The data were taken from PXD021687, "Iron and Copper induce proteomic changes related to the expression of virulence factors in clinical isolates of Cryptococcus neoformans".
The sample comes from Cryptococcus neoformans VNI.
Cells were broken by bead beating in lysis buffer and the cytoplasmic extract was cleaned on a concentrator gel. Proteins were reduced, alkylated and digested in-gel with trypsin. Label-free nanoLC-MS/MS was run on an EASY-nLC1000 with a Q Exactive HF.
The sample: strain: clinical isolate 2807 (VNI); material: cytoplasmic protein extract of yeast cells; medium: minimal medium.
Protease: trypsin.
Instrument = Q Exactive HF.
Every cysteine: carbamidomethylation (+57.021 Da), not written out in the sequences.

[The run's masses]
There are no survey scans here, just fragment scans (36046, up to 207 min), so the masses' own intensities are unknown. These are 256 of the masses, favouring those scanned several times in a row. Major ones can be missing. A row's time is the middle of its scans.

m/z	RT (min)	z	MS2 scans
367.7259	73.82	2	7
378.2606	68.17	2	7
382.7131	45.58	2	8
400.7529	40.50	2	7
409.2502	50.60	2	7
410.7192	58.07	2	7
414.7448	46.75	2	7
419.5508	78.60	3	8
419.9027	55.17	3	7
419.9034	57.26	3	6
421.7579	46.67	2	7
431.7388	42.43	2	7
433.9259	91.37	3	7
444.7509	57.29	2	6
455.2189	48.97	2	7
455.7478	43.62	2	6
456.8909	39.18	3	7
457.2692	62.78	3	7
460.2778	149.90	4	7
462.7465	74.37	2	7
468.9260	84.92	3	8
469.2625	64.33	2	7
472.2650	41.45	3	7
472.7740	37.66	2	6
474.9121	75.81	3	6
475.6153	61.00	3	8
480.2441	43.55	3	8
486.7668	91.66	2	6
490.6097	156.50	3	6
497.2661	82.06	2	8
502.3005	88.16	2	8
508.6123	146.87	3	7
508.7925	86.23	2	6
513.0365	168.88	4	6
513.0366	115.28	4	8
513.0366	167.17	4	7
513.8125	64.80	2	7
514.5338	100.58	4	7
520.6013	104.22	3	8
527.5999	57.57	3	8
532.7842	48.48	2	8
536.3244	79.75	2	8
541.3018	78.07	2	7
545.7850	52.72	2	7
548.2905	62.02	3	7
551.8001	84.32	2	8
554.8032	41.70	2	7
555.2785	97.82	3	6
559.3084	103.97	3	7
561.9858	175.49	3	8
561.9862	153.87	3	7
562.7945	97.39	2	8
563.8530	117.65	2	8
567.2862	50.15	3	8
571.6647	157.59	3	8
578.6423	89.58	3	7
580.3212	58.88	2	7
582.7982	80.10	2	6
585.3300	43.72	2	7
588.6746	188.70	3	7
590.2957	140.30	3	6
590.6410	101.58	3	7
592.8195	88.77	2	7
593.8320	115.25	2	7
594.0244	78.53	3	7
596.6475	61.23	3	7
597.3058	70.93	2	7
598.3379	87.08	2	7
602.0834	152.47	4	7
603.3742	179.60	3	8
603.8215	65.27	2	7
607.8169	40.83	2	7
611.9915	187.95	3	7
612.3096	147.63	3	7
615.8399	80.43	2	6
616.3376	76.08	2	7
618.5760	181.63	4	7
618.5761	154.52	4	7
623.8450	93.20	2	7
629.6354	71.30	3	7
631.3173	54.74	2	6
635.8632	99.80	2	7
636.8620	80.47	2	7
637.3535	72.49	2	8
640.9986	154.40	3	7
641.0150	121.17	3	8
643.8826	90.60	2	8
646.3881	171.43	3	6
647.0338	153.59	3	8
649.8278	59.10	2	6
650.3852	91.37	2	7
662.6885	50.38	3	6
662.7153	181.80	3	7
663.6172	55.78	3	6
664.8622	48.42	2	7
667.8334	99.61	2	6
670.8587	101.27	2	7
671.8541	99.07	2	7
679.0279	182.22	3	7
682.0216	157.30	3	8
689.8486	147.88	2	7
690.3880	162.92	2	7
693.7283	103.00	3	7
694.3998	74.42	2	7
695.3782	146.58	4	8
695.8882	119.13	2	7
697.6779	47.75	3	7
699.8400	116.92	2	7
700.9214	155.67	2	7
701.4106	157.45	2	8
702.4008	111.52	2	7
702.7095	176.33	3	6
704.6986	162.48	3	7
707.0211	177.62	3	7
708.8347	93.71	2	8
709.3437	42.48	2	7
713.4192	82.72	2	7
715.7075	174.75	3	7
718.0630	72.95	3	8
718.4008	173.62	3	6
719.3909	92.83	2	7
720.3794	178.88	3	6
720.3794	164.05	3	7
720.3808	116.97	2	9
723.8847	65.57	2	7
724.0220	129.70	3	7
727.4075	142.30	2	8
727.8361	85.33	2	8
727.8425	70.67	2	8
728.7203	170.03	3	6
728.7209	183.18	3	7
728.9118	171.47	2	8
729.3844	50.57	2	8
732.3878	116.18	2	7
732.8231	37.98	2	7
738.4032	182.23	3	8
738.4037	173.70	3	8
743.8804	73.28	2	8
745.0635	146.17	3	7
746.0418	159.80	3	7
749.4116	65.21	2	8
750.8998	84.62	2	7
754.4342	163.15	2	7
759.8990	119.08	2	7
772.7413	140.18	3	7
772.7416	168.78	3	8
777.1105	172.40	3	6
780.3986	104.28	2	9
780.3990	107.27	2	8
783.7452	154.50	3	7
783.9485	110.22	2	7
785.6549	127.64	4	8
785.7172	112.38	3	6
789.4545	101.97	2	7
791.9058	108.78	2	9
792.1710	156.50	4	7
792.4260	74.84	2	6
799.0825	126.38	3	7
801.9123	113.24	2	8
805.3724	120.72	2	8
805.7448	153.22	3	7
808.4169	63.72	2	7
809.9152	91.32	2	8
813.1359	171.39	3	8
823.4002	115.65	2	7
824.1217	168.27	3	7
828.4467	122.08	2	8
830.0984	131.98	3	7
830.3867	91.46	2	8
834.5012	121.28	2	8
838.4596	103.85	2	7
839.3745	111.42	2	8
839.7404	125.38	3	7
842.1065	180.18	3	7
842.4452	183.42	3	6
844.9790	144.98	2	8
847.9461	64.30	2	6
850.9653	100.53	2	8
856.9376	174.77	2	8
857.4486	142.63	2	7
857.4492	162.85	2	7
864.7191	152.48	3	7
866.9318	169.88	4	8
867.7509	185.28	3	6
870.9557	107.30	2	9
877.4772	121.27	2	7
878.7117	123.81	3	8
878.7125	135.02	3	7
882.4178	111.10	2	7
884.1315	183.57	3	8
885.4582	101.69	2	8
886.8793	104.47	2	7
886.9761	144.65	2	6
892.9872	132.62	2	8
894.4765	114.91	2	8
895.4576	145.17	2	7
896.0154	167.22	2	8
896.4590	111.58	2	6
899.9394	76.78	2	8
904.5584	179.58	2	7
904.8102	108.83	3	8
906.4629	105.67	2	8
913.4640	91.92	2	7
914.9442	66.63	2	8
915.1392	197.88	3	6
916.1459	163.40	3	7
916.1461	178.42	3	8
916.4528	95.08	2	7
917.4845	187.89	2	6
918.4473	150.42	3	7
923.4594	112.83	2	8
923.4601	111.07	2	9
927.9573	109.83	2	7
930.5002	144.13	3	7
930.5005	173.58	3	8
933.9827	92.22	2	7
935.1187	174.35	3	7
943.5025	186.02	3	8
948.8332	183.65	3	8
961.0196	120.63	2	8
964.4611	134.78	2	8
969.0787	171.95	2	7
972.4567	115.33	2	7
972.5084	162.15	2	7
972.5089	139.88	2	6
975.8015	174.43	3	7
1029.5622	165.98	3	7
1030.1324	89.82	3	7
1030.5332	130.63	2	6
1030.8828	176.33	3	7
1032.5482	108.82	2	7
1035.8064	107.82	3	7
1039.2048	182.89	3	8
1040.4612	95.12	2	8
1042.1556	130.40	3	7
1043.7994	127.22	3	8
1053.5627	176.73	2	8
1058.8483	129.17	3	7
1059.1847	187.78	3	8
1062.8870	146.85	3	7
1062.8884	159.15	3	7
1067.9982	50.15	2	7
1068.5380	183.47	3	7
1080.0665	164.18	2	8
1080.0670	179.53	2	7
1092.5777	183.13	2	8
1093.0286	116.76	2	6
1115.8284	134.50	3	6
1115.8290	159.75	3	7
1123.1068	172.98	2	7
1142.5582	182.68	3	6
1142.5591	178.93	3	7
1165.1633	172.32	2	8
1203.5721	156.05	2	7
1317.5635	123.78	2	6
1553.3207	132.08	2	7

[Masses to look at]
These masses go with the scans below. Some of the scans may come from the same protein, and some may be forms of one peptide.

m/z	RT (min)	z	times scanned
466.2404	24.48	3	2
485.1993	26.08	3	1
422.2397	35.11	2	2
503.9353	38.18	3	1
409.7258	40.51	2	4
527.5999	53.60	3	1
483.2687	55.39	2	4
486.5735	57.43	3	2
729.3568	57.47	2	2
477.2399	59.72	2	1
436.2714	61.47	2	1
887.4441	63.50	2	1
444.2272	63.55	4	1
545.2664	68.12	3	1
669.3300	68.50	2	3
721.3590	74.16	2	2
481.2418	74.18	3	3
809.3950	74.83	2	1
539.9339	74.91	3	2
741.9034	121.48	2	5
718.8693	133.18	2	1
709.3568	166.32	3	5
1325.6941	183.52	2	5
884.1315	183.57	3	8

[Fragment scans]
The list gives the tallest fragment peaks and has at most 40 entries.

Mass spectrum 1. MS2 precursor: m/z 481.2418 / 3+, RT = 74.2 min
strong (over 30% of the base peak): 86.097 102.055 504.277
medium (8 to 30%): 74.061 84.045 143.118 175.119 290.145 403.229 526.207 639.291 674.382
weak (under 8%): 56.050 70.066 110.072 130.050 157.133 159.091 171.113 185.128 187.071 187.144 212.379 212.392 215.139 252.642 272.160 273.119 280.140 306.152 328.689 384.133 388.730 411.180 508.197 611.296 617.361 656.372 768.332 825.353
Annotated peaks:
y_1+	175.12
y_2+	290.15
y_3+	403.23
y_4+	504.28
y_4++	252.64
y_5+	617.36
y_6+	674.38
b_3+	280.14
b_4+	411.18
b_5+	526.21
b_6+	639.29
b_7+	768.33
b_8+	825.35
y_2-NH3+	273.12
y_6-H2O+	656.37
y_6-H2O++	328.69
b_5-H2O+	508.20
a_6+	611.30
int(GL-CO)	143.12
int(GL)	171.11
int(EG)	187.07
int(LT-CO)	187.14
int(LT)	215.14
int(GLT)	272.16
int(HMD)	384.13
imm(T)	74.06
imm(E-H2O)	84.05
imm(L/I)	86.10
imm(E)	102.06
imm(H)	110.07
Suggested sequence: AAHMDLEGLTLDR
Estimated confidence: very high, 99%
Protein: Argininosuccinate synthase (CNAG_00930, J9VRF4)

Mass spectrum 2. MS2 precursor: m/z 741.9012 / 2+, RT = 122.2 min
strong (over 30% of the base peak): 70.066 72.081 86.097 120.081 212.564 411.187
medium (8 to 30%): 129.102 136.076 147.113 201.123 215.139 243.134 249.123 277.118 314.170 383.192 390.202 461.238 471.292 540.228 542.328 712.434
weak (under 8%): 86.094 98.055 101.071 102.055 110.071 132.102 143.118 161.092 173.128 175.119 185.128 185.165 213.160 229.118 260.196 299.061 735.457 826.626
Annotated peaks:
y_1+	147.11
y_2+	260.20
y_4+	471.29
y_5+	542.33
y_7+	712.43
b_2+	277.12
b_3+	390.20
b_4+	461.24
y_1-H2O+	129.10
a_2+	249.12
int(LA)	185.13
int(EL-CO)	215.14
int(EL)	243.13
int(ELA)	314.17
imm(P)	70.07
imm(L/I)	86.10
imm(E)	102.06
imm(F)	120.08
imm(Y)	136.08
Suggested sequence: FELAFYGLAPNIK
Estimated confidence: very high, 99%
Protein: Argininosuccinate synthase (CNAG_00930, J9VRF4)

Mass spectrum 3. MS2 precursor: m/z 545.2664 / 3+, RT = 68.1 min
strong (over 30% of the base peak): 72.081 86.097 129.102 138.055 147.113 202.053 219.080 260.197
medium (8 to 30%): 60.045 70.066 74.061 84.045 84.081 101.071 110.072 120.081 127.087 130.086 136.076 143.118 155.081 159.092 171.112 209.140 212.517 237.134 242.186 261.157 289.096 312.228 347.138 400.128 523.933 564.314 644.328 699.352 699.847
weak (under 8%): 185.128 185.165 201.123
Annotated peaks:
y_1+	147.11
y_1++	74.06
y_2+	260.20
y_11++	564.31
y_12++	644.33
b_2+	219.08
b_3+	347.14
y_1-H2O+	129.10
y_1-NH3+	130.09
y_2-H2O+	242.19
y_13-H2O++	699.35
y_13-NH3++	699.85
b_2-CH4SO+	155.08
p-CH4SO+++	523.93
int(AV-CO)	143.12
int(AV)	171.11
int(LA)	185.13
int(QC)	289.10
imm(V)	72.08
imm(Q-NH3)	84.05
imm(K-NH3)	84.08
imm(L/I)	86.10
imm(Q)	101.07
imm(H)	110.07
imm(F)	120.08
Suggested sequence: AM(+15.99)QCGAVGFHLADLK
Estimated confidence: high, 90%
Protein: Argininosuccinate synthase (CNAG_00930, J9VRF4)

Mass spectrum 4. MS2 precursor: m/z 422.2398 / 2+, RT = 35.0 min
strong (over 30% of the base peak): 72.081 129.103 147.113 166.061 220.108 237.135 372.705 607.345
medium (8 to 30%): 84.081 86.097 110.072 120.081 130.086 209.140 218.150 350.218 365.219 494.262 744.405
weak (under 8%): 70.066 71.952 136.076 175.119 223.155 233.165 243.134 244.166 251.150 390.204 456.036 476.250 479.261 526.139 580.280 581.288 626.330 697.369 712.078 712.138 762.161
Annotated peaks:
y_1+	147.11
y_2+	218.15
y_3+	365.22
y_4+	494.26
y_5+	607.35
y_6+	744.41
y_6++	372.71
b_2+	237.14
b_3+	350.22
b_4+	479.26
b_5+	626.33
b_6+	697.37
y_1-H2O+	129.10
y_1-NH3+	130.09
y_4-H2O+	476.25
a_2+	209.14
int(HI-CO)	223.16
int(IE)	243.13
int(HI)	251.15
int(IEF)	390.20
imm(V)	72.08
imm(K-NH3)	84.08
imm(L/I)	86.10
imm(H)	110.07
imm(F)	120.08
Suggested sequence: VHIEFAK
Estimated confidence: very high, 99%
Protein: Argininosuccinate synthase (CNAG_00930, J9VRF4)

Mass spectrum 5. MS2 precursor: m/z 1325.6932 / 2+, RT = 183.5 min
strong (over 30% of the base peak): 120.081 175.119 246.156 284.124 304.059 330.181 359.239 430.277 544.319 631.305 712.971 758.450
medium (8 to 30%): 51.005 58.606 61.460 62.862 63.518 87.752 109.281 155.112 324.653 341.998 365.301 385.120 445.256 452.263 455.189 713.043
Annotated peaks:
y_1+	175.12
y_2+	246.16
y_3+	359.24
y_4+	430.28
y_5+	544.32
y_7+	758.45
b_6+	631.31
b_3-H2O+	330.18
int(PAD)	284.12
int(PADGN)	455.19
imm(F)	120.08
Suggested sequence: VTFPADGNTVTDSVDIFLTLNALAR
Estimated confidence: high, 90%
Protein: Argininosuccinate synthase (CNAG_00930, J9VRF4)

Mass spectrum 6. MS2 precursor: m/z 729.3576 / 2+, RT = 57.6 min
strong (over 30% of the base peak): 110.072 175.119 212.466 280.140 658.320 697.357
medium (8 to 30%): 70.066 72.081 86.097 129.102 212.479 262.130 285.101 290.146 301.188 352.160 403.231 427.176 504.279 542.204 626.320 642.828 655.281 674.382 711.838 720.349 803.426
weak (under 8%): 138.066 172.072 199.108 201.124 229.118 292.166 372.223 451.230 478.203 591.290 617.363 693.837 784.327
Against scan 1, this peptide measures about 16.00 Da heavier. Shared peaks include scan 1's b_3+, y_1+, y_2+, y_3+, y_4+, y_5+ and y_6+. Moved by the same mass: that scan's b_4+ to 427.18, b_5+ to 542.20, b_6+ to 655.28, b_7+ to 784.33.
Annotated peaks:
y_1+	175.12
y_2+	290.15
y_3+	403.23
y_4+	504.28
y_5+	617.36
y_6+	674.38
y_7+	803.43
y_11++	658.32
y_12++	693.84
b_3+	280.14
b_4+	427.18
b_5+	542.20
b_6+	655.28
b_7+	784.33
y_11-CH4SO++	626.32
b_3-H2O+	262.13
b_5-CH4SO+	478.20
b_6-CH4SO+	591.29
p-CH4SO++	697.36
p-H2O++	720.35
int(DL-CO)	201.12
int(DL)	229.12
int(HM(+15.99))	285.10
imm(L/I)	86.10
imm(H)	110.07
Suggested sequence: AAHM(+15.99)DLEGLTLDR
Estimated confidence: very high, 99%
Protein: Argininosuccinate synthase (CNAG_00930, J9VRF4)

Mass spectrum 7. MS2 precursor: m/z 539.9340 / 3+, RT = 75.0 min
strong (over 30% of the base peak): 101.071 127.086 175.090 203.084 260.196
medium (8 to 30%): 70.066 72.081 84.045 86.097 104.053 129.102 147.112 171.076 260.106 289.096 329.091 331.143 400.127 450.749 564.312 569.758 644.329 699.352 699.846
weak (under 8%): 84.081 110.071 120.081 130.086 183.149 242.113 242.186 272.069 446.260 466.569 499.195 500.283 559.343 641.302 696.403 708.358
Compared with scan 3, this peptide measures about 16.00 Da lighter. Shared peaks include scan 3's y_1+, y_2+, y_11++ and y_12++. Moved by the same mass: scan 3's b_2+ to 203.08, b_3+ to 331.14.
Annotated peaks:
y_1+	147.11
y_2+	260.20
y_4+	446.26
y_5+	559.34
y_6+	696.40
y_8++	450.75
y_9++	500.28
y_11++	564.31
y_12++	644.33
y_13++	708.36
b_2+	203.08
b_3+	331.14
y_1-H2O+	129.10
y_1-NH3+	130.09
y_2-H2O+	242.19
y_13-H2O++	699.35
y_13-NH3++	699.85
a_2+	175.09
int(MQ)	260.11
int(QC)	289.10
imm(V)	72.08
imm(Q-NH3)	84.05
imm(K-NH3)	84.08
imm(L/I)	86.10
imm(Q)	101.07
imm(M)	104.05
imm(H)	110.07
imm(F)	120.08
Suggested sequence: AMQCGAVGFHLADLK
Estimated confidence: very high, 99%
Protein: Argininosuccinate synthase (CNAG_00930, J9VRF4)

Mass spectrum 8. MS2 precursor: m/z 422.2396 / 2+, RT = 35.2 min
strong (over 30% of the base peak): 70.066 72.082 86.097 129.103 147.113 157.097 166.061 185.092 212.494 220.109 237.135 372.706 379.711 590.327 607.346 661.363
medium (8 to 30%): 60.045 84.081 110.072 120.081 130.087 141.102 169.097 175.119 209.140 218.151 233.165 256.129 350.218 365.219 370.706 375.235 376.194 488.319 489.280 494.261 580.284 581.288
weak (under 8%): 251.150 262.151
Same precursor as scan 4 and at about the same time. Recurring here: scan 4's b_2+, b_3+, y_1+, y_2+, y_3+, y_4+, y_5+ and y_6++.
Annotated peaks:
y_1+	147.11
y_2+	218.15
y_3+	365.22
y_4+	494.26
y_5+	607.35
y_6++	372.71
b_2+	237.14
b_3+	350.22
y_1-H2O+	129.10
y_1-NH3+	130.09
a_2+	209.14
int(HI)	251.15
imm(V)	72.08
imm(K-NH3)	84.08
imm(L/I)	86.10
imm(H)	110.07
imm(F)	120.08
Suggested sequence: VHIEFAK
Estimated confidence: very high, 99%
Protein: Argininosuccinate synthase (CNAG_00930, J9VRF4)

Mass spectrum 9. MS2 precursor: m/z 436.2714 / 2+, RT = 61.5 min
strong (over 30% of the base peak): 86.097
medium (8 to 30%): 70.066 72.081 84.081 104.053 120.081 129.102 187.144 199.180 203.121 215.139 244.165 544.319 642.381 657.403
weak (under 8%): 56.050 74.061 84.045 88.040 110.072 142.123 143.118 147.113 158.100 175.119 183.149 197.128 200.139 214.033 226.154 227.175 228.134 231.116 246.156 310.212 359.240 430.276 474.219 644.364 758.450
Compared with scan 5, the neutral mass is about 1778.84 Da lighter. The peaks in common include scan 5's y_1+, y_2+, y_3+, y_4+, y_5+ and y_7+.
Annotated peaks:
y_1+	175.12
y_2+	246.16
y_3+	359.24
y_4+	430.28
y_5+	544.32
y_6+	657.40
y_7+	758.45
b_2+	215.14
b_2-H2O+	197.13
b_3-H2O+	310.21
a_2+	187.14
int(LN-CO)	200.14
int(LN)	228.13
imm(T)	74.06
imm(L/I)	86.10
Suggested sequence: LTLNALAR
Estimated confidence: very high, 99%
Protein: Argininosuccinate synthase (CNAG_00930, J9VRF4)

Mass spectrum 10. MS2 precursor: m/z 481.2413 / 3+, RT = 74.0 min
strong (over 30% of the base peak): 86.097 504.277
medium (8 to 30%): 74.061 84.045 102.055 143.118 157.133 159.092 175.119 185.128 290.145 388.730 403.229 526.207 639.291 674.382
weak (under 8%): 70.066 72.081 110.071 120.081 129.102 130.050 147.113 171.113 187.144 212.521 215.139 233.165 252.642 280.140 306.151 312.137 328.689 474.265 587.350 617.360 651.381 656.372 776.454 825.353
Same precursor as scan 1 and at about the same time. Recurring here: that scan's b_8+, y_1+, y_2+, y_3+, y_4+, y_4++, y_5+ and y_6+.
Annotated peaks:
y_1+	175.12
y_2+	290.15
y_3+	403.23
y_4+	504.28
y_4++	252.64
y_5+	617.36
y_6+	674.38
b_3+	280.14
b_5+	526.21
b_6+	639.29
b_8+	825.35
y_6-H2O+	656.37
y_6-H2O++	328.69
int(GL-CO)	143.12
int(GL)	171.11
int(LT-CO)	187.14
int(LT)	215.14
imm(T)	74.06
imm(E-H2O)	84.05
imm(L/I)	86.10
imm(E)	102.06
imm(H)	110.07
Suggested sequence: AAHMDLEGLTLDR
Estimated confidence: very high, 99%
Protein: Argininosuccinate synthase (CNAG_00930, J9VRF4)

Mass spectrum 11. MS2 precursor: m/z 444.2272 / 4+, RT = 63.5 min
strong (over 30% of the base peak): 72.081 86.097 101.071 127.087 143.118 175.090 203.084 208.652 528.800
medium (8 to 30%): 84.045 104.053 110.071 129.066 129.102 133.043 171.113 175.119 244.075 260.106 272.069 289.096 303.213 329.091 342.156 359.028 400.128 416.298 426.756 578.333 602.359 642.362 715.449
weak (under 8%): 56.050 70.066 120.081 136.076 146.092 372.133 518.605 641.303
Relative to scan 7, this peptide measures about 156.10 Da heavier. The peaks in common include scan 7's b_2+. Shifted by that mass, divided by the ion's charge: scan 7's y_1+ to 303.21 (y_2+ here), y_2+ to 416.30 (y_3+ here), y_4+ to 602.36 (y_5+ here), y_5+ to 715.45 (y_6+ here), y_8++ to 528.80 (y_9++ here).
Annotated peaks:
y_1+	175.12
y_2+	303.21
y_3+	416.30
y_3++	208.65
y_5+	602.36
y_6+	715.45
y_7++	426.76
y_9++	528.80
y_10++	578.33
y_12++	642.36
b_2+	203.08
a_2+	175.09
int(GA)	129.07
int(AV-CO)	143.12
int(AV)	171.11
int(MQ)	260.11
int(QC)	289.10
int(GFH)	342.16
imm(V)	72.08
imm(Q-NH3)	84.05
imm(L/I)	86.10
imm(Q)	101.07
imm(M)	104.05
imm(H)	110.07
imm(F)	120.08
imm(C(cam))	133.04
Suggested sequence: AMQCGAVGFHLADLKR
Estimated confidence: very high, 99%
Protein: Argininosuccinate synthase (CNAG_00930, J9VRF4)

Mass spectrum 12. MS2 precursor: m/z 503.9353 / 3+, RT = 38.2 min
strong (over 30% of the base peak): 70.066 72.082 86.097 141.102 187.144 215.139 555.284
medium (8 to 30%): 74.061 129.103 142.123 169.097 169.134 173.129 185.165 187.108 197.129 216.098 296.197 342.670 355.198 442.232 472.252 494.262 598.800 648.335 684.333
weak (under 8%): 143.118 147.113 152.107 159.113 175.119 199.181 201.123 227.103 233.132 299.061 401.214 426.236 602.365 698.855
Annotated peaks:
y_1+	175.12
y_3+	401.21
y_4+	472.25
y_6+	684.33
y_6++	342.67
y_8++	442.23
y_10++	555.28
y_11++	598.80
y_12++	648.34
y_13++	698.86
b_2+	215.14
b_2-H2O+	197.13
b_3-H2O+	296.20
a_2+	187.14
int(AP-CO)	141.10
int(VS-CO)	159.11
int(AP)	169.10
int(TV-CO)	173.13
int(VS)	187.11
int(TV)	201.12
int(PE)	227.10
int(PEK)	355.20
int(PEKA)	426.24
imm(P)	70.07
imm(V)	72.08
imm(T)	74.06
imm(L/I)	86.10
Suggested sequence: LTVSPEKAPDAPER
Estimated confidence: very high, 99%
Protein: Argininosuccinate synthase (CNAG_00930, J9VRF4)

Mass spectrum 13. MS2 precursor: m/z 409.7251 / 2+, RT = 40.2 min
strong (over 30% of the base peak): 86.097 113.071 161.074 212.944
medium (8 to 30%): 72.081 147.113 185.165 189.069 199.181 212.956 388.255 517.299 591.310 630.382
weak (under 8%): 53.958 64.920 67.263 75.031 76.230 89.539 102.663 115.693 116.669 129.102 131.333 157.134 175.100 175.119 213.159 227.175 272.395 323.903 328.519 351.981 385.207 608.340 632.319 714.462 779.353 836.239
Annotated peaks:
y_1+	147.11
y_4+	388.26
y_5+	517.30
y_6+	630.38
b_2+	189.07
y_1-H2O+	129.10
a_2+	161.07
int(IEAA)	385.21
imm(V)	72.08
imm(L/I)	86.10
Suggested sequence: GMIEAAVK
Estimated confidence: very high, 98%
Protein: Argininosuccinate synthase (CNAG_00930, J9VRF4)

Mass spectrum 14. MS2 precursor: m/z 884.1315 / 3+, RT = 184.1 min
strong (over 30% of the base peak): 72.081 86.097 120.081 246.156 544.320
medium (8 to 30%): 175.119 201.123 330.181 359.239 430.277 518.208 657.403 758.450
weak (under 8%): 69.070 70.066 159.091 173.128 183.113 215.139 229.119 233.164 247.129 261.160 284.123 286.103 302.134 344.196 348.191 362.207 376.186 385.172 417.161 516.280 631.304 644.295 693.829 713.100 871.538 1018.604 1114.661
Same neutral mass as scan 5, in a different charge state. The peaks in common include that scan's b_6+, y_1+, y_2+, y_3+, y_4+, y_5+ and y_7+.
Annotated peaks:
y_1+	175.12
y_2+	246.16
y_3+	359.24
y_4+	430.28
y_5+	544.32
y_6+	657.40
y_7+	758.45
y_8+	871.54
y_9+	1018.60
b_2+	201.12
b_3+	348.19
b_5+	516.28
b_6+	631.30
y_10-NH3+	1114.66
b_2-H2O+	183.11
b_3-H2O+	330.18
a_2+	173.13
int(LT)	215.14
int(DI)	229.12
int(IF-CO)	233.16
int(IF)	261.16
int(PAD)	284.12
int(DSV)	302.13
int(FLT-H2O)	344.20
int(FLT)	362.21
int(DIF)	376.19
int(DSVD)	417.16
imm(P)	70.07
imm(V)	72.08
imm(L/I)	86.10
imm(F)	120.08
Suggested sequence: VTFPADGNTVTDSVDIFLTLNALAR
Estimated confidence: very high, 99%
Protein: Argininosuccinate synthase (CNAG_00930, J9VRF4)

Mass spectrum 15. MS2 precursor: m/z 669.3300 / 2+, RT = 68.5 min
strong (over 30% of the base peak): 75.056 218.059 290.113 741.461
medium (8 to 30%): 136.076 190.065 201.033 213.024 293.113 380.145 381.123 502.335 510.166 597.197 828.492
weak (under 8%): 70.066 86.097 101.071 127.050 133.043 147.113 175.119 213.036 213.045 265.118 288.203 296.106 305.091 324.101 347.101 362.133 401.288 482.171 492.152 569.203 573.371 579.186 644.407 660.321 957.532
Annotated peaks:
y_1+	175.12
y_2+	288.20
y_3+	401.29
y_4+	502.34
y_5+	573.37
y_6+	644.41
y_7+	741.46
y_8+	828.49
y_9+	957.53
b_2+	218.06
b_3+	381.12
b_4+	510.17
b_5+	597.20
b_4-H2O+	492.15
b_5-H2O+	579.19
a_2+	190.07
a_4+	482.17
a_5+	569.20
p-H2O++	660.32
int(YE-CO)	265.12
int(YE)	293.11
int(CY-CO)	296.11
int(CY)	324.10
int(YES-H2O)	362.13
int(YES)	380.15
imm(P)	70.07
imm(L/I)	86.10
imm(C(cam))	133.04
imm(Y)	136.08
Suggested sequence: GCYESPAATILR
Estimated confidence: very high, 99%
Protein: Argininosuccinate synthase (CNAG_00930, J9VRF4)

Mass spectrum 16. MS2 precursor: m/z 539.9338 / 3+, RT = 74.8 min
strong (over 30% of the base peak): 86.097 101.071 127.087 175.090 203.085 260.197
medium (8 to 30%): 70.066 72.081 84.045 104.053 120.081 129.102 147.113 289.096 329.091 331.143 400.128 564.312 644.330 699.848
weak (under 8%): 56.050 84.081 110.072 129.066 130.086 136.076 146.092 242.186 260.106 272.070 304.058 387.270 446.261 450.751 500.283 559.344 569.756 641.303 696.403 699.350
Same precursor as scan 7 and at about the same time. Shared peaks include scan 7's y_2+, y_4+, y_5+, y_6+, y_8++, y_9++, y_11++ and y_12++.
Annotated peaks:
y_1+	147.11
y_2+	260.20
y_4+	446.26
y_5+	559.34
y_6+	696.40
y_8++	450.75
y_9++	500.28
y_11++	564.31
y_12++	644.33
b_2+	203.09
b_3+	331.14
y_1-H2O+	129.10
y_1-NH3+	130.09
y_2-H2O+	242.19
y_13-H2O++	699.35
y_13-NH3++	699.85
a_2+	175.09
int(GA)	129.07
int(MQ)	260.11
int(QC)	289.10
imm(V)	72.08
imm(Q-NH3)	84.05
imm(K-NH3)	84.08
imm(L/I)	86.10
imm(Q)	101.07
imm(M)	104.05
imm(H)	110.07
imm(F)	120.08
Suggested sequence: AMQCGAVGFHLADLK
Estimated confidence: very high, 99%
Protein: Argininosuccinate synthase (CNAG_00930, J9VRF4)

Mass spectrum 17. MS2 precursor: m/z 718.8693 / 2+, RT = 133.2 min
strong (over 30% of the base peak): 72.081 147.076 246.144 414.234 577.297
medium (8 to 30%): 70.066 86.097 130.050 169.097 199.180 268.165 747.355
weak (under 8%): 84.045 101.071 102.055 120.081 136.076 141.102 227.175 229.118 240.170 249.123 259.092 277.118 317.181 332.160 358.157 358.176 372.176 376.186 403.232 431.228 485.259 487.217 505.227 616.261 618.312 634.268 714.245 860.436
Annotated peaks:
y_1+	147.08
y_2+	246.14
y_3+	317.18
y_4+	414.23
y_5+	577.30
b_2+	277.12
b_3+	376.19
b_4+	505.23
b_5+	634.27
b_6+	747.36
b_7+	860.44
y_1-NH3+	130.05
y_2-NH3+	229.12
b_3-H2O+	358.18
b_4-H2O+	487.22
b_5-H2O+	616.26
a_1+	102.06
a_2+	249.12
int(PA-CO)	141.10
int(PA)	169.10
int(LI-CO)	199.18
int(LI)	227.18
int(EE)	259.09
int(PAV)	268.17
int(YPA)	332.16
int(VEE)	358.16
int(EEL)	372.18
int(YPAV)	431.23
int(EELI)	485.26
imm(P)	70.07
imm(V)	72.08
imm(E-H2O)	84.05
imm(L/I)	86.10
imm(Q)	101.07
imm(F)	120.08
imm(Y)	136.08
Suggested sequence: EFVEELIYPAVQ
Estimated confidence: very high, 99%
Protein: Argininosuccinate synthase (CNAG_00930, J9VRF4)

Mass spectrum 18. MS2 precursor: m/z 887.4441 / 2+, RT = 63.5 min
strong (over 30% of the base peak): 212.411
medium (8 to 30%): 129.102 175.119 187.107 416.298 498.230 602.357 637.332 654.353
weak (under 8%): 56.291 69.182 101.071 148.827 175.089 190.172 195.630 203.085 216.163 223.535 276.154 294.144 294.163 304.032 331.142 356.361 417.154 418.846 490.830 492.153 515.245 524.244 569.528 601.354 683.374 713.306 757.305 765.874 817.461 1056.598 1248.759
Same neutral mass as scan 11, in a different charge state and at about the same time. Recurring here: scan 11's b_2+, y_1+, y_3+ and y_5+.
Annotated peaks:
y_1+	175.12
y_3+	416.30
y_5+	602.36
y_9+	1056.60
b_2+	203.09
b_3+	331.14
b_8-H2O+	757.31
a_2+	175.09
imm(Q)	101.07
Suggested sequence: AMQCGAVGFHLADLKR
Estimated confidence: high, 90%
Protein: Argininosuccinate synthase (CNAG_00930, J9VRF4)

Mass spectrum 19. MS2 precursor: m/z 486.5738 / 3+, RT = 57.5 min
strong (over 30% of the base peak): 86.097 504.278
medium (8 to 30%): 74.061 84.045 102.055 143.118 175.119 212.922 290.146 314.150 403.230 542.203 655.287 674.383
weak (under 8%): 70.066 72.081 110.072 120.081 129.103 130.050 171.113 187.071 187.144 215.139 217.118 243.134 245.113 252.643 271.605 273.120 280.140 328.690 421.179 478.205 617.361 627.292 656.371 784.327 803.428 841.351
Same neutral mass as scan 6, at another charge and at about the same time. The peaks in common include that scan's b_7+, y_1+, y_2+, y_3+, y_4+, y_5+, y_6+ and y_7+.
Annotated peaks:
y_1+	175.12
y_2+	290.15
y_3+	403.23
y_4+	504.28
y_4++	252.64
y_5+	617.36
y_6+	674.38
y_7+	803.43
b_3+	280.14
b_5+	542.20
b_5++	271.61
b_6+	655.29
b_7+	784.33
b_8+	841.35
b_8++	421.18
y_2-NH3+	273.12
y_6-H2O+	656.37
y_6-H2O++	328.69
b_5-CH4SO+	478.21
a_6+	627.29
int(GL-CO)	143.12
int(GL)	171.11
int(EG)	187.07
int(LT-CO)	187.14
int(LT)	215.14
int(LE)	243.13
imm(T)	74.06
imm(E-H2O)	84.05
imm(L/I)	86.10
imm(E)	102.06
imm(H)	110.07
Suggested sequence: AAHM(+15.99)DLEGLTLDR
Estimated confidence: very high, 99%
Protein: Argininosuccinate synthase (CNAG_00930, J9VRF4)

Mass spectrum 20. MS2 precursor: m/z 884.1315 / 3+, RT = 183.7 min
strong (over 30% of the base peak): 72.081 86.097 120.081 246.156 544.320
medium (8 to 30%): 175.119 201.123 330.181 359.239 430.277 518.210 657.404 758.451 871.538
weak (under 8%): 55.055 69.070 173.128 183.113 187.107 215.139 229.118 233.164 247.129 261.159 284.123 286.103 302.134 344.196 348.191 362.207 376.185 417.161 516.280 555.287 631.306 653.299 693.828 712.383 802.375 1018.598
The same precursor as scan 14 and at about the same time. The peaks in common include scan 14's y_2+, y_3+, y_4+, y_5+, y_6+, y_7+, y_8+ and y_9+.
Annotated peaks:
y_1+	175.12
y_2+	246.16
y_3+	359.24
y_4+	430.28
y_5+	544.32
y_6+	657.40
y_7+	758.45
y_8+	871.54
y_9+	1018.60
b_2+	201.12
b_3+	348.19
b_5+	516.28
b_6+	631.31
b_8+	802.38
b_2-H2O+	183.11
b_3-H2O+	330.18
a_2+	173.13
int(SV)	187.11
int(LT)	215.14
int(DI)	229.12
int(IF-CO)	233.16
int(IF)	261.16
int(PAD)	284.12
int(DSV)	302.13
int(FLT-H2O)	344.20
int(FLT)	362.21
int(DIF)	376.19
int(DSVD)	417.16
imm(V)	72.08
imm(L/I)	86.10
imm(F)	120.08
Suggested sequence: VTFPADGNTVTDSVDIFLTLNALAR
Estimated confidence: very high, 99%
Protein: Argininosuccinate synthase (CNAG_00930, J9VRF4)

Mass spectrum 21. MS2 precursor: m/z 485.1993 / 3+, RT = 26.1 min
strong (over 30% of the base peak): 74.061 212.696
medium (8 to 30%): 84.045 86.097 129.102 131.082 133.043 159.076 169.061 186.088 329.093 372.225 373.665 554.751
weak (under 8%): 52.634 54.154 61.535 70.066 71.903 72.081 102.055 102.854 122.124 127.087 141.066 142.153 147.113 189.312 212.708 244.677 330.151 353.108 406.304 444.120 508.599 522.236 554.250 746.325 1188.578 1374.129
Annotated peaks:
y_1+	147.11
y_1++	74.06
y_5+	522.24
y_6++	330.15
y_7+	746.33
y_7++	373.67
y_10++	554.25
y_1-H2O+	129.10
b_2-H2O+	169.06
b_3-H2O+	329.09
b_4-H2O+	444.12
a_1+	102.06
a_2+	159.08
imm(V)	72.08
imm(E-H2O)	84.05
imm(C(cam))	133.04
Suggested sequence: EGCDFVSHGCTGK
Estimated confidence: high, 90%
Protein: Argininosuccinate synthase (CNAG_00930, J9VRF4)

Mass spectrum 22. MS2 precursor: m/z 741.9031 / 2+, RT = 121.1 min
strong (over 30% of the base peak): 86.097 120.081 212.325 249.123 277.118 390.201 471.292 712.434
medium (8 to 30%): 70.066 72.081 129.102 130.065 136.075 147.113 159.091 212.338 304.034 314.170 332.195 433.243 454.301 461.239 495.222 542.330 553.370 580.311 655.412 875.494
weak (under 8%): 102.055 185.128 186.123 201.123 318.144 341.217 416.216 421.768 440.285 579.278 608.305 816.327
The same precursor as scan 2. Shared peaks include scan 2's b_2+, b_3+, b_4+, y_1+, y_4+, y_5+ and y_7+.
Annotated peaks:
y_1+	147.11
y_4+	471.29
y_5+	542.33
y_6+	655.41
y_7+	712.43
y_8+	875.49
b_2+	277.12
b_3+	390.20
b_4+	461.24
b_5+	608.31
y_1-H2O+	129.10
a_2+	249.12
a_4+	433.24
a_5+	580.31
int(LA)	185.13
int(ELA)	314.17
int(LAF)	332.20
imm(P)	70.07
imm(L/I)	86.10
imm(E)	102.06
imm(F)	120.08
imm(Y)	136.08
Suggested sequence: FELAFYGLAPNIK
Estimated confidence: very high, 99%
Protein: Argininosuccinate synthase (CNAG_00930, J9VRF4)

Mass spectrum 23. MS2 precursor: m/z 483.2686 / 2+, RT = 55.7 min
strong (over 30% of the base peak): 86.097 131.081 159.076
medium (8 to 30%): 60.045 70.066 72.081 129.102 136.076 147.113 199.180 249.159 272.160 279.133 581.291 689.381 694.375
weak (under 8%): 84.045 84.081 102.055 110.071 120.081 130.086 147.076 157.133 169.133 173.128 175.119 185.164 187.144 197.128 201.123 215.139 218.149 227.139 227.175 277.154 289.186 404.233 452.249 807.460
Annotated peaks:
y_1+	147.11
y_2+	218.15
y_3+	289.19
y_4+	452.25
y_5+	581.29
y_6+	694.38
y_7+	807.46
y_7++	404.23
b_2+	159.08
b_3+	272.16
y_1-H2O+	129.10
y_1-NH3+	130.09
y_2-NH3+	201.12
a_1+	60.05
a_2+	131.08
int(LL-CO)	199.18
int(LL)	227.18
imm(E-H2O)	84.05
imm(K-NH3)	84.08
imm(L/I)	86.10
imm(E)	102.06
imm(Y)	136.08
Suggested sequence: SALLEYAAK
Estimated confidence: very high, 99%
Protein: Argininosuccinate synthase (CNAG_00930, J9VRF4)

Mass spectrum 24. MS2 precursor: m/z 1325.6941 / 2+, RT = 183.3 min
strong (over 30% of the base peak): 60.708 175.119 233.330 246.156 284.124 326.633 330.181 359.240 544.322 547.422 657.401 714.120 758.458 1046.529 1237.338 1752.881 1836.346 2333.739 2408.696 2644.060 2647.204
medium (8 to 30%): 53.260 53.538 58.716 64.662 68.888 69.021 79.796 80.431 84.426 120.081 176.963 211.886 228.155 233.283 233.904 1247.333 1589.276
Same neutral mass as scan 14, in a different charge state. The peaks in common include that scan's y_1+, y_2+, y_3+, y_5+, y_6+ and y_7+.
Annotated peaks:
y_1+	175.12
y_2+	246.16
y_3+	359.24
y_5+	544.32
y_6+	657.40
y_7+	758.46
b_3-H2O+	330.18
int(PAD)	284.12
imm(F)	120.08
Suggested sequence: VTFPADGNTVTDSVDIFLTLNALAR
Estimated confidence: high, 90%
Protein: Argininosuccinate synthase (CNAG_00930, J9VRF4)

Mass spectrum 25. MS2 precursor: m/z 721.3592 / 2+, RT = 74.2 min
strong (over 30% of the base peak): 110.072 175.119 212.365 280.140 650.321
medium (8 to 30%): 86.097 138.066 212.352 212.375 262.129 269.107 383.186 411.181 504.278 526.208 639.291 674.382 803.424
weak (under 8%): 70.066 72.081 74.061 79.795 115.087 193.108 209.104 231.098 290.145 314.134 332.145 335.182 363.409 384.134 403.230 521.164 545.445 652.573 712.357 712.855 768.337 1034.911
The same neutral mass as scan 1, in a different charge state and at about the same time. Recurring here: scan 1's b_5+, b_6+, b_7+, y_1+, y_2+, y_3+, y_4+ and y_6+.
Annotated peaks:
y_1+	175.12
y_2+	290.15
y_3+	403.23
y_4+	504.28
y_6+	674.38
y_7+	803.42
y_11++	650.32
b_3+	280.14
b_4+	411.18
b_5+	526.21
b_6+	639.29
b_7+	768.34
b_3-H2O+	262.13
a_2+	115.09
a_4+	383.19
p-H2O++	712.36
int(AH)	209.10
int(HM)	269.11
int(HMD)	384.13
imm(T)	74.06
imm(L/I)	86.10
imm(H)	110.07
Suggested sequence: AAHMDLEGLTLDR
Estimated confidence: very high, 99%
Protein: Argininosuccinate synthase (CNAG_00930, J9VRF4)

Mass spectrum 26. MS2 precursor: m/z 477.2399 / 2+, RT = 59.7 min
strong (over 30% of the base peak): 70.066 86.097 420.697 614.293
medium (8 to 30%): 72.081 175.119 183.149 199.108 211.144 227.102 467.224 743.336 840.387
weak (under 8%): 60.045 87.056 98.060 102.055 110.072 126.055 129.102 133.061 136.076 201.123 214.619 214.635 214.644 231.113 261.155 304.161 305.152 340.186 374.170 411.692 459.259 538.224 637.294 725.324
Annotated peaks:
y_1+	175.12
y_2+	304.16
y_3+	467.22
y_4+	614.29
y_5+	743.34
y_6+	840.39
y_6++	420.70
b_2+	211.14
b_3+	340.19
y_5-H2O+	725.32
y_6-H2O++	411.69
a_2+	183.15
int(PE-CO)	199.11
int(PE)	227.10
int(PEF)	374.17
imm(P)	70.07
imm(L/I)	86.10
imm(E)	102.06
imm(Y)	136.08
Suggested sequence: LPEFYER
Estimated confidence: very high, 99%
Protein: Argininosuccinate synthase (CNAG_00930, J9VRF4)

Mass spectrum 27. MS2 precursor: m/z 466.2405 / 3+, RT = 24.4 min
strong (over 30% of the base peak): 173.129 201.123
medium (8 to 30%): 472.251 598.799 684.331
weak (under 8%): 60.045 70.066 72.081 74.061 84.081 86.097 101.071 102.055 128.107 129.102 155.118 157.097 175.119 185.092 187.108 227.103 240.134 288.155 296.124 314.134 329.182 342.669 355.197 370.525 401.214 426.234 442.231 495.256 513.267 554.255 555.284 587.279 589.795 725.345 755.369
Against scan 12, the neutral mass is about 113.08 Da lighter. Shared peaks include scan 12's y_1+, y_3+, y_4+, y_6+, y_6++, y_8++, y_10++ and y_11++.
Annotated peaks:
y_1+	175.12
y_3+	401.21
y_4+	472.25
y_5+	587.28
y_6+	684.33
y_6++	342.67
y_7+	755.37
y_8++	442.23
y_10++	555.28
y_10+++	370.53
y_11++	598.80
b_2+	201.12
b_3+	288.16
y_11-H2O++	589.80
a_1+	74.06
a_2+	173.13
int(SP-CO)	157.10
int(SP)	185.09
int(VS)	187.11
int(PE)	227.10
int(SPE-H2O)	296.12
int(SPE)	314.13
int(EKA)	329.18
int(PEK)	355.20
int(PEKA)	426.23
imm(S)	60.05
imm(P)	70.07
imm(V)	72.08
imm(K-NH3)	84.08
imm(E)	102.06
Suggested sequence: TVSPEKAPDAPER
Estimated confidence: very high, 99%
Protein: Argininosuccinate synthase (CNAG_00930, J9VRF4)

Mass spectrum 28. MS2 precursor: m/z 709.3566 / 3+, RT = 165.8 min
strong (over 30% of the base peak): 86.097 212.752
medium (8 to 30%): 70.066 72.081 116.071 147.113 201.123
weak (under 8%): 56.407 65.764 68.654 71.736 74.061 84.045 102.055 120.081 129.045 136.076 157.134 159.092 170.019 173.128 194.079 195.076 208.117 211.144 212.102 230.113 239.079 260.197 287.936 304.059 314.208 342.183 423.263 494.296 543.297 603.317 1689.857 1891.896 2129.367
Annotated peaks: nothing assigned
Suggested sequence: none found

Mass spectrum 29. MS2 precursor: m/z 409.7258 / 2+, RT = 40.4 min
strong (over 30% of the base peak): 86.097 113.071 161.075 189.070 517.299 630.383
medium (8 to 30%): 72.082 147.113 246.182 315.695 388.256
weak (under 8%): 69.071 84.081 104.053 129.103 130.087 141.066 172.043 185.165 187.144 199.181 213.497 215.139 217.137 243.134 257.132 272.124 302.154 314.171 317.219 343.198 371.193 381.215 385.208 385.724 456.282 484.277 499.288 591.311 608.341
Same precursor as scan 13 and at about the same time. Shared peaks include scan 13's b_2+, y_1+, y_4+, y_5+ and y_6+.
Annotated peaks:
y_1+	147.11
y_2+	246.18
y_3+	317.22
y_4+	388.26
y_5+	517.30
y_6+	630.38
y_6++	315.70
y_7++	381.22
b_2+	189.07
b_3+	302.15
y_1-H2O+	129.10
y_1-NH3+	130.09
y_5-H2O+	499.29
a_2+	161.08
int(IE-CO)	215.14
int(IE)	243.13
int(EAA)	272.12
int(IEA)	314.17
int(EAAV)	371.19
int(IEAA)	385.21
imm(V)	72.08
imm(K-NH3)	84.08
imm(L/I)	86.10
imm(M)	104.05
Suggested sequence: GMIEAAVK
Estimated confidence: very high, 99%
Protein: Argininosuccinate synthase (CNAG_00930, J9VRF4)

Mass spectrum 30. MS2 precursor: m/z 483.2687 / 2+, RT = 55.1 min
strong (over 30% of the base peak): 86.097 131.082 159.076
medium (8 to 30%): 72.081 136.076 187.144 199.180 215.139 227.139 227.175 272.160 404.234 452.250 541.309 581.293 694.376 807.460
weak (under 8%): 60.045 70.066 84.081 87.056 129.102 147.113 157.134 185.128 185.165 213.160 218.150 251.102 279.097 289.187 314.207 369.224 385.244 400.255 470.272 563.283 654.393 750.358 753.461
The same precursor as scan 23. Shared peaks include that scan's y_1+, y_2+, y_3+, y_4+, y_5+, y_6+, y_7+ and y_7++.
Annotated peaks:
y_1+	147.11
y_2+	218.15
y_3+	289.19
y_4+	452.25
y_5+	581.29
y_6+	694.38
y_7+	807.46
y_7++	404.23
b_2+	159.08
b_3+	272.16
b_4+	385.24
y_1-H2O+	129.10
y_5-H2O+	563.28
a_1+	60.05
a_2+	131.08
int(AL-CO)	157.13
int(AL)	185.13
int(LL-CO)	199.18
int(LL)	227.18
imm(K-NH3)	84.08
imm(L/I)	86.10
imm(Y)	136.08
Suggested sequence: SALLEYAAK
Estimated confidence: very high, 99%
Protein: Argininosuccinate synthase (CNAG_00930, J9VRF4)

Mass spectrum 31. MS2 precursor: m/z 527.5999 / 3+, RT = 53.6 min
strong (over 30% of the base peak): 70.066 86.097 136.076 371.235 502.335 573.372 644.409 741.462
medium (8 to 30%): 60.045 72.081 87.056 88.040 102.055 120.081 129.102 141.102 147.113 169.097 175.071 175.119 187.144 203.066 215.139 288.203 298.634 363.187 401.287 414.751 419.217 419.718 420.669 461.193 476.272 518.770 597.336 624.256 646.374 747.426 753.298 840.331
Against scan 15, the neutral mass is about 243.13 Da heavier. Recurring here: scan 15's y_1+, y_2+, y_3+, y_4+, y_5+, y_6+ and y_7+. Moved by the same mass: scan 15's b_2+ to 461.19 (b_4+ here), b_3+ to 624.26 (b_5+ here), b_4+ to 753.30 (b_6+ here), b_5+ to 840.33 (b_7+ here).
Annotated peaks:
y_1+	175.12
y_2+	288.20
y_3+	401.29
y_4+	502.34
y_5+	573.37
y_6+	644.41
y_7+	741.46
y_7++	371.24
y_8++	414.75
b_4+	461.19
b_5+	624.26
b_6+	753.30
b_7+	840.33
b_7++	420.67
a_1+	60.05
int(PA-CO)	141.10
int(PA)	169.10
int(TI-CO)	187.14
int(TI)	215.14
imm(P)	70.07
imm(L/I)	86.10
imm(E)	102.06
imm(Y)	136.08
Suggested sequence: SRGCYESPAATILR
Estimated confidence: very high, 99%
Protein: Argininosuccinate synthase (CNAG_00930, J9VRF4)

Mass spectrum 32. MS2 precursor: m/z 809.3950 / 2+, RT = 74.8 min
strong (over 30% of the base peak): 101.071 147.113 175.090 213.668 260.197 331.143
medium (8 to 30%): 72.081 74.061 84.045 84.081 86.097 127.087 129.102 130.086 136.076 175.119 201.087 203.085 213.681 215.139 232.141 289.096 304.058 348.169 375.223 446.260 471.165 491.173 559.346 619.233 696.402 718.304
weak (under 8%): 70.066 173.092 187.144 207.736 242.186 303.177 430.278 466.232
Same neutral mass as scan 16, in a different charge state and at about the same time. Recurring here: scan 16's b_2+, b_3+, y_1+, y_2+, y_4+, y_5+ and y_6+.
Annotated peaks:
y_1+	147.11
y_2+	260.20
y_3+	375.22
y_4+	446.26
y_5+	559.35
y_6+	696.40
b_2+	203.09
b_3+	331.14
b_4+	491.17
b_6+	619.23
b_7+	718.30
y_1-H2O+	129.10
y_1-NH3+	130.09
y_2-H2O+	242.19
a_2+	175.09
int(QC)	289.10
imm(V)	72.08
imm(Q-NH3)	84.05
imm(K-NH3)	84.08
imm(L/I)	86.10
imm(Q)	101.07
Suggested sequence: AMQCGAVGFHLADLK
Estimated confidence: very high, 99%
Protein: Argininosuccinate synthase (CNAG_00930, J9VRF4)

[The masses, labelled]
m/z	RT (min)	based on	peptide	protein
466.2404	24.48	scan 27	TVSPEKAPDAPER	Argininosuccinate synthase (J9VRF4)
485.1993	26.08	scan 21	EGCDFVSHGCTGK	Argininosuccinate synthase (J9VRF4)
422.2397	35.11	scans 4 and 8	VHIEFAK	Argininosuccinate synthase (J9VRF4)
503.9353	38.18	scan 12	LTVSPEKAPDAPER	Argininosuccinate synthase (J9VRF4)
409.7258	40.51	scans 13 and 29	GMIEAAVK	Argininosuccinate synthase (J9VRF4)
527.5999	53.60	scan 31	SRGCYESPAATILR	Argininosuccinate synthase (J9VRF4)
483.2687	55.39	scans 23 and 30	SALLEYAAK	Argininosuccinate synthase (J9VRF4)
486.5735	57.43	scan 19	AAHM(+15.99)DLEGLTLDR	Argininosuccinate synthase (J9VRF4)
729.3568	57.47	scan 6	AAHM(+15.99)DLEGLTLDR	Argininosuccinate synthase (J9VRF4)
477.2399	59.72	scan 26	LPEFYER	Argininosuccinate synthase (J9VRF4)
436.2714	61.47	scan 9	LTLNALAR	Argininosuccinate synthase (J9VRF4)
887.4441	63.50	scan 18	AMQCGAVGFHLADLKR	Argininosuccinate synthase (J9VRF4)
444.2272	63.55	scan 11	AMQCGAVGFHLADLKR	Argininosuccinate synthase (J9VRF4)
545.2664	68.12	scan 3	AM(+15.99)QCGAVGFHLADLK	Argininosuccinate synthase (J9VRF4)
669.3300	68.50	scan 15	GCYESPAATILR	Argininosuccinate synthase (J9VRF4)
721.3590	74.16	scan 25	AAHMDLEGLTLDR	Argininosuccinate synthase (J9VRF4)
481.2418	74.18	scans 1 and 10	AAHMDLEGLTLDR	Argininosuccinate synthase (J9VRF4)
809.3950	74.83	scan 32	AMQCGAVGFHLADLK	Argininosuccinate synthase (J9VRF4)
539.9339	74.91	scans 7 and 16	AMQCGAVGFHLADLK	Argininosuccinate synthase (J9VRF4)
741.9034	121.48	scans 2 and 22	FELAFYGLAPNIK	Argininosuccinate synthase (J9VRF4)
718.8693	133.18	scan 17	EFVEELIYPAVQ	Argininosuccinate synthase (J9VRF4)
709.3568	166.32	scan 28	unlabelled	-
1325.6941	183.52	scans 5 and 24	VTFPADGNTVTDSVDIFLTLNALAR	Argininosuccinate synthase (J9VRF4)
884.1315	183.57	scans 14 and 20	VTFPADGNTVTDSVDIFLTLNALAR	Argininosuccinate synthase (J9VRF4)

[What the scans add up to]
- Scans 1, 2, 3, 4, 5, 6, 7, 8, 9, 10, 11, 12, 13, 14, 15, 16, 17, 18, 19, 20, 21, 22, 23, 24, 25, 26, 27, 29, 30, 31 and 32: 16 peptides of Argininosuccinate synthase (CNAG_00930, J9VRF4). These scans cover residues 55-82, 105-125, 132-144, 151-157, 162-170, 213-233, 239-263 and 282-308 of its 429 residues.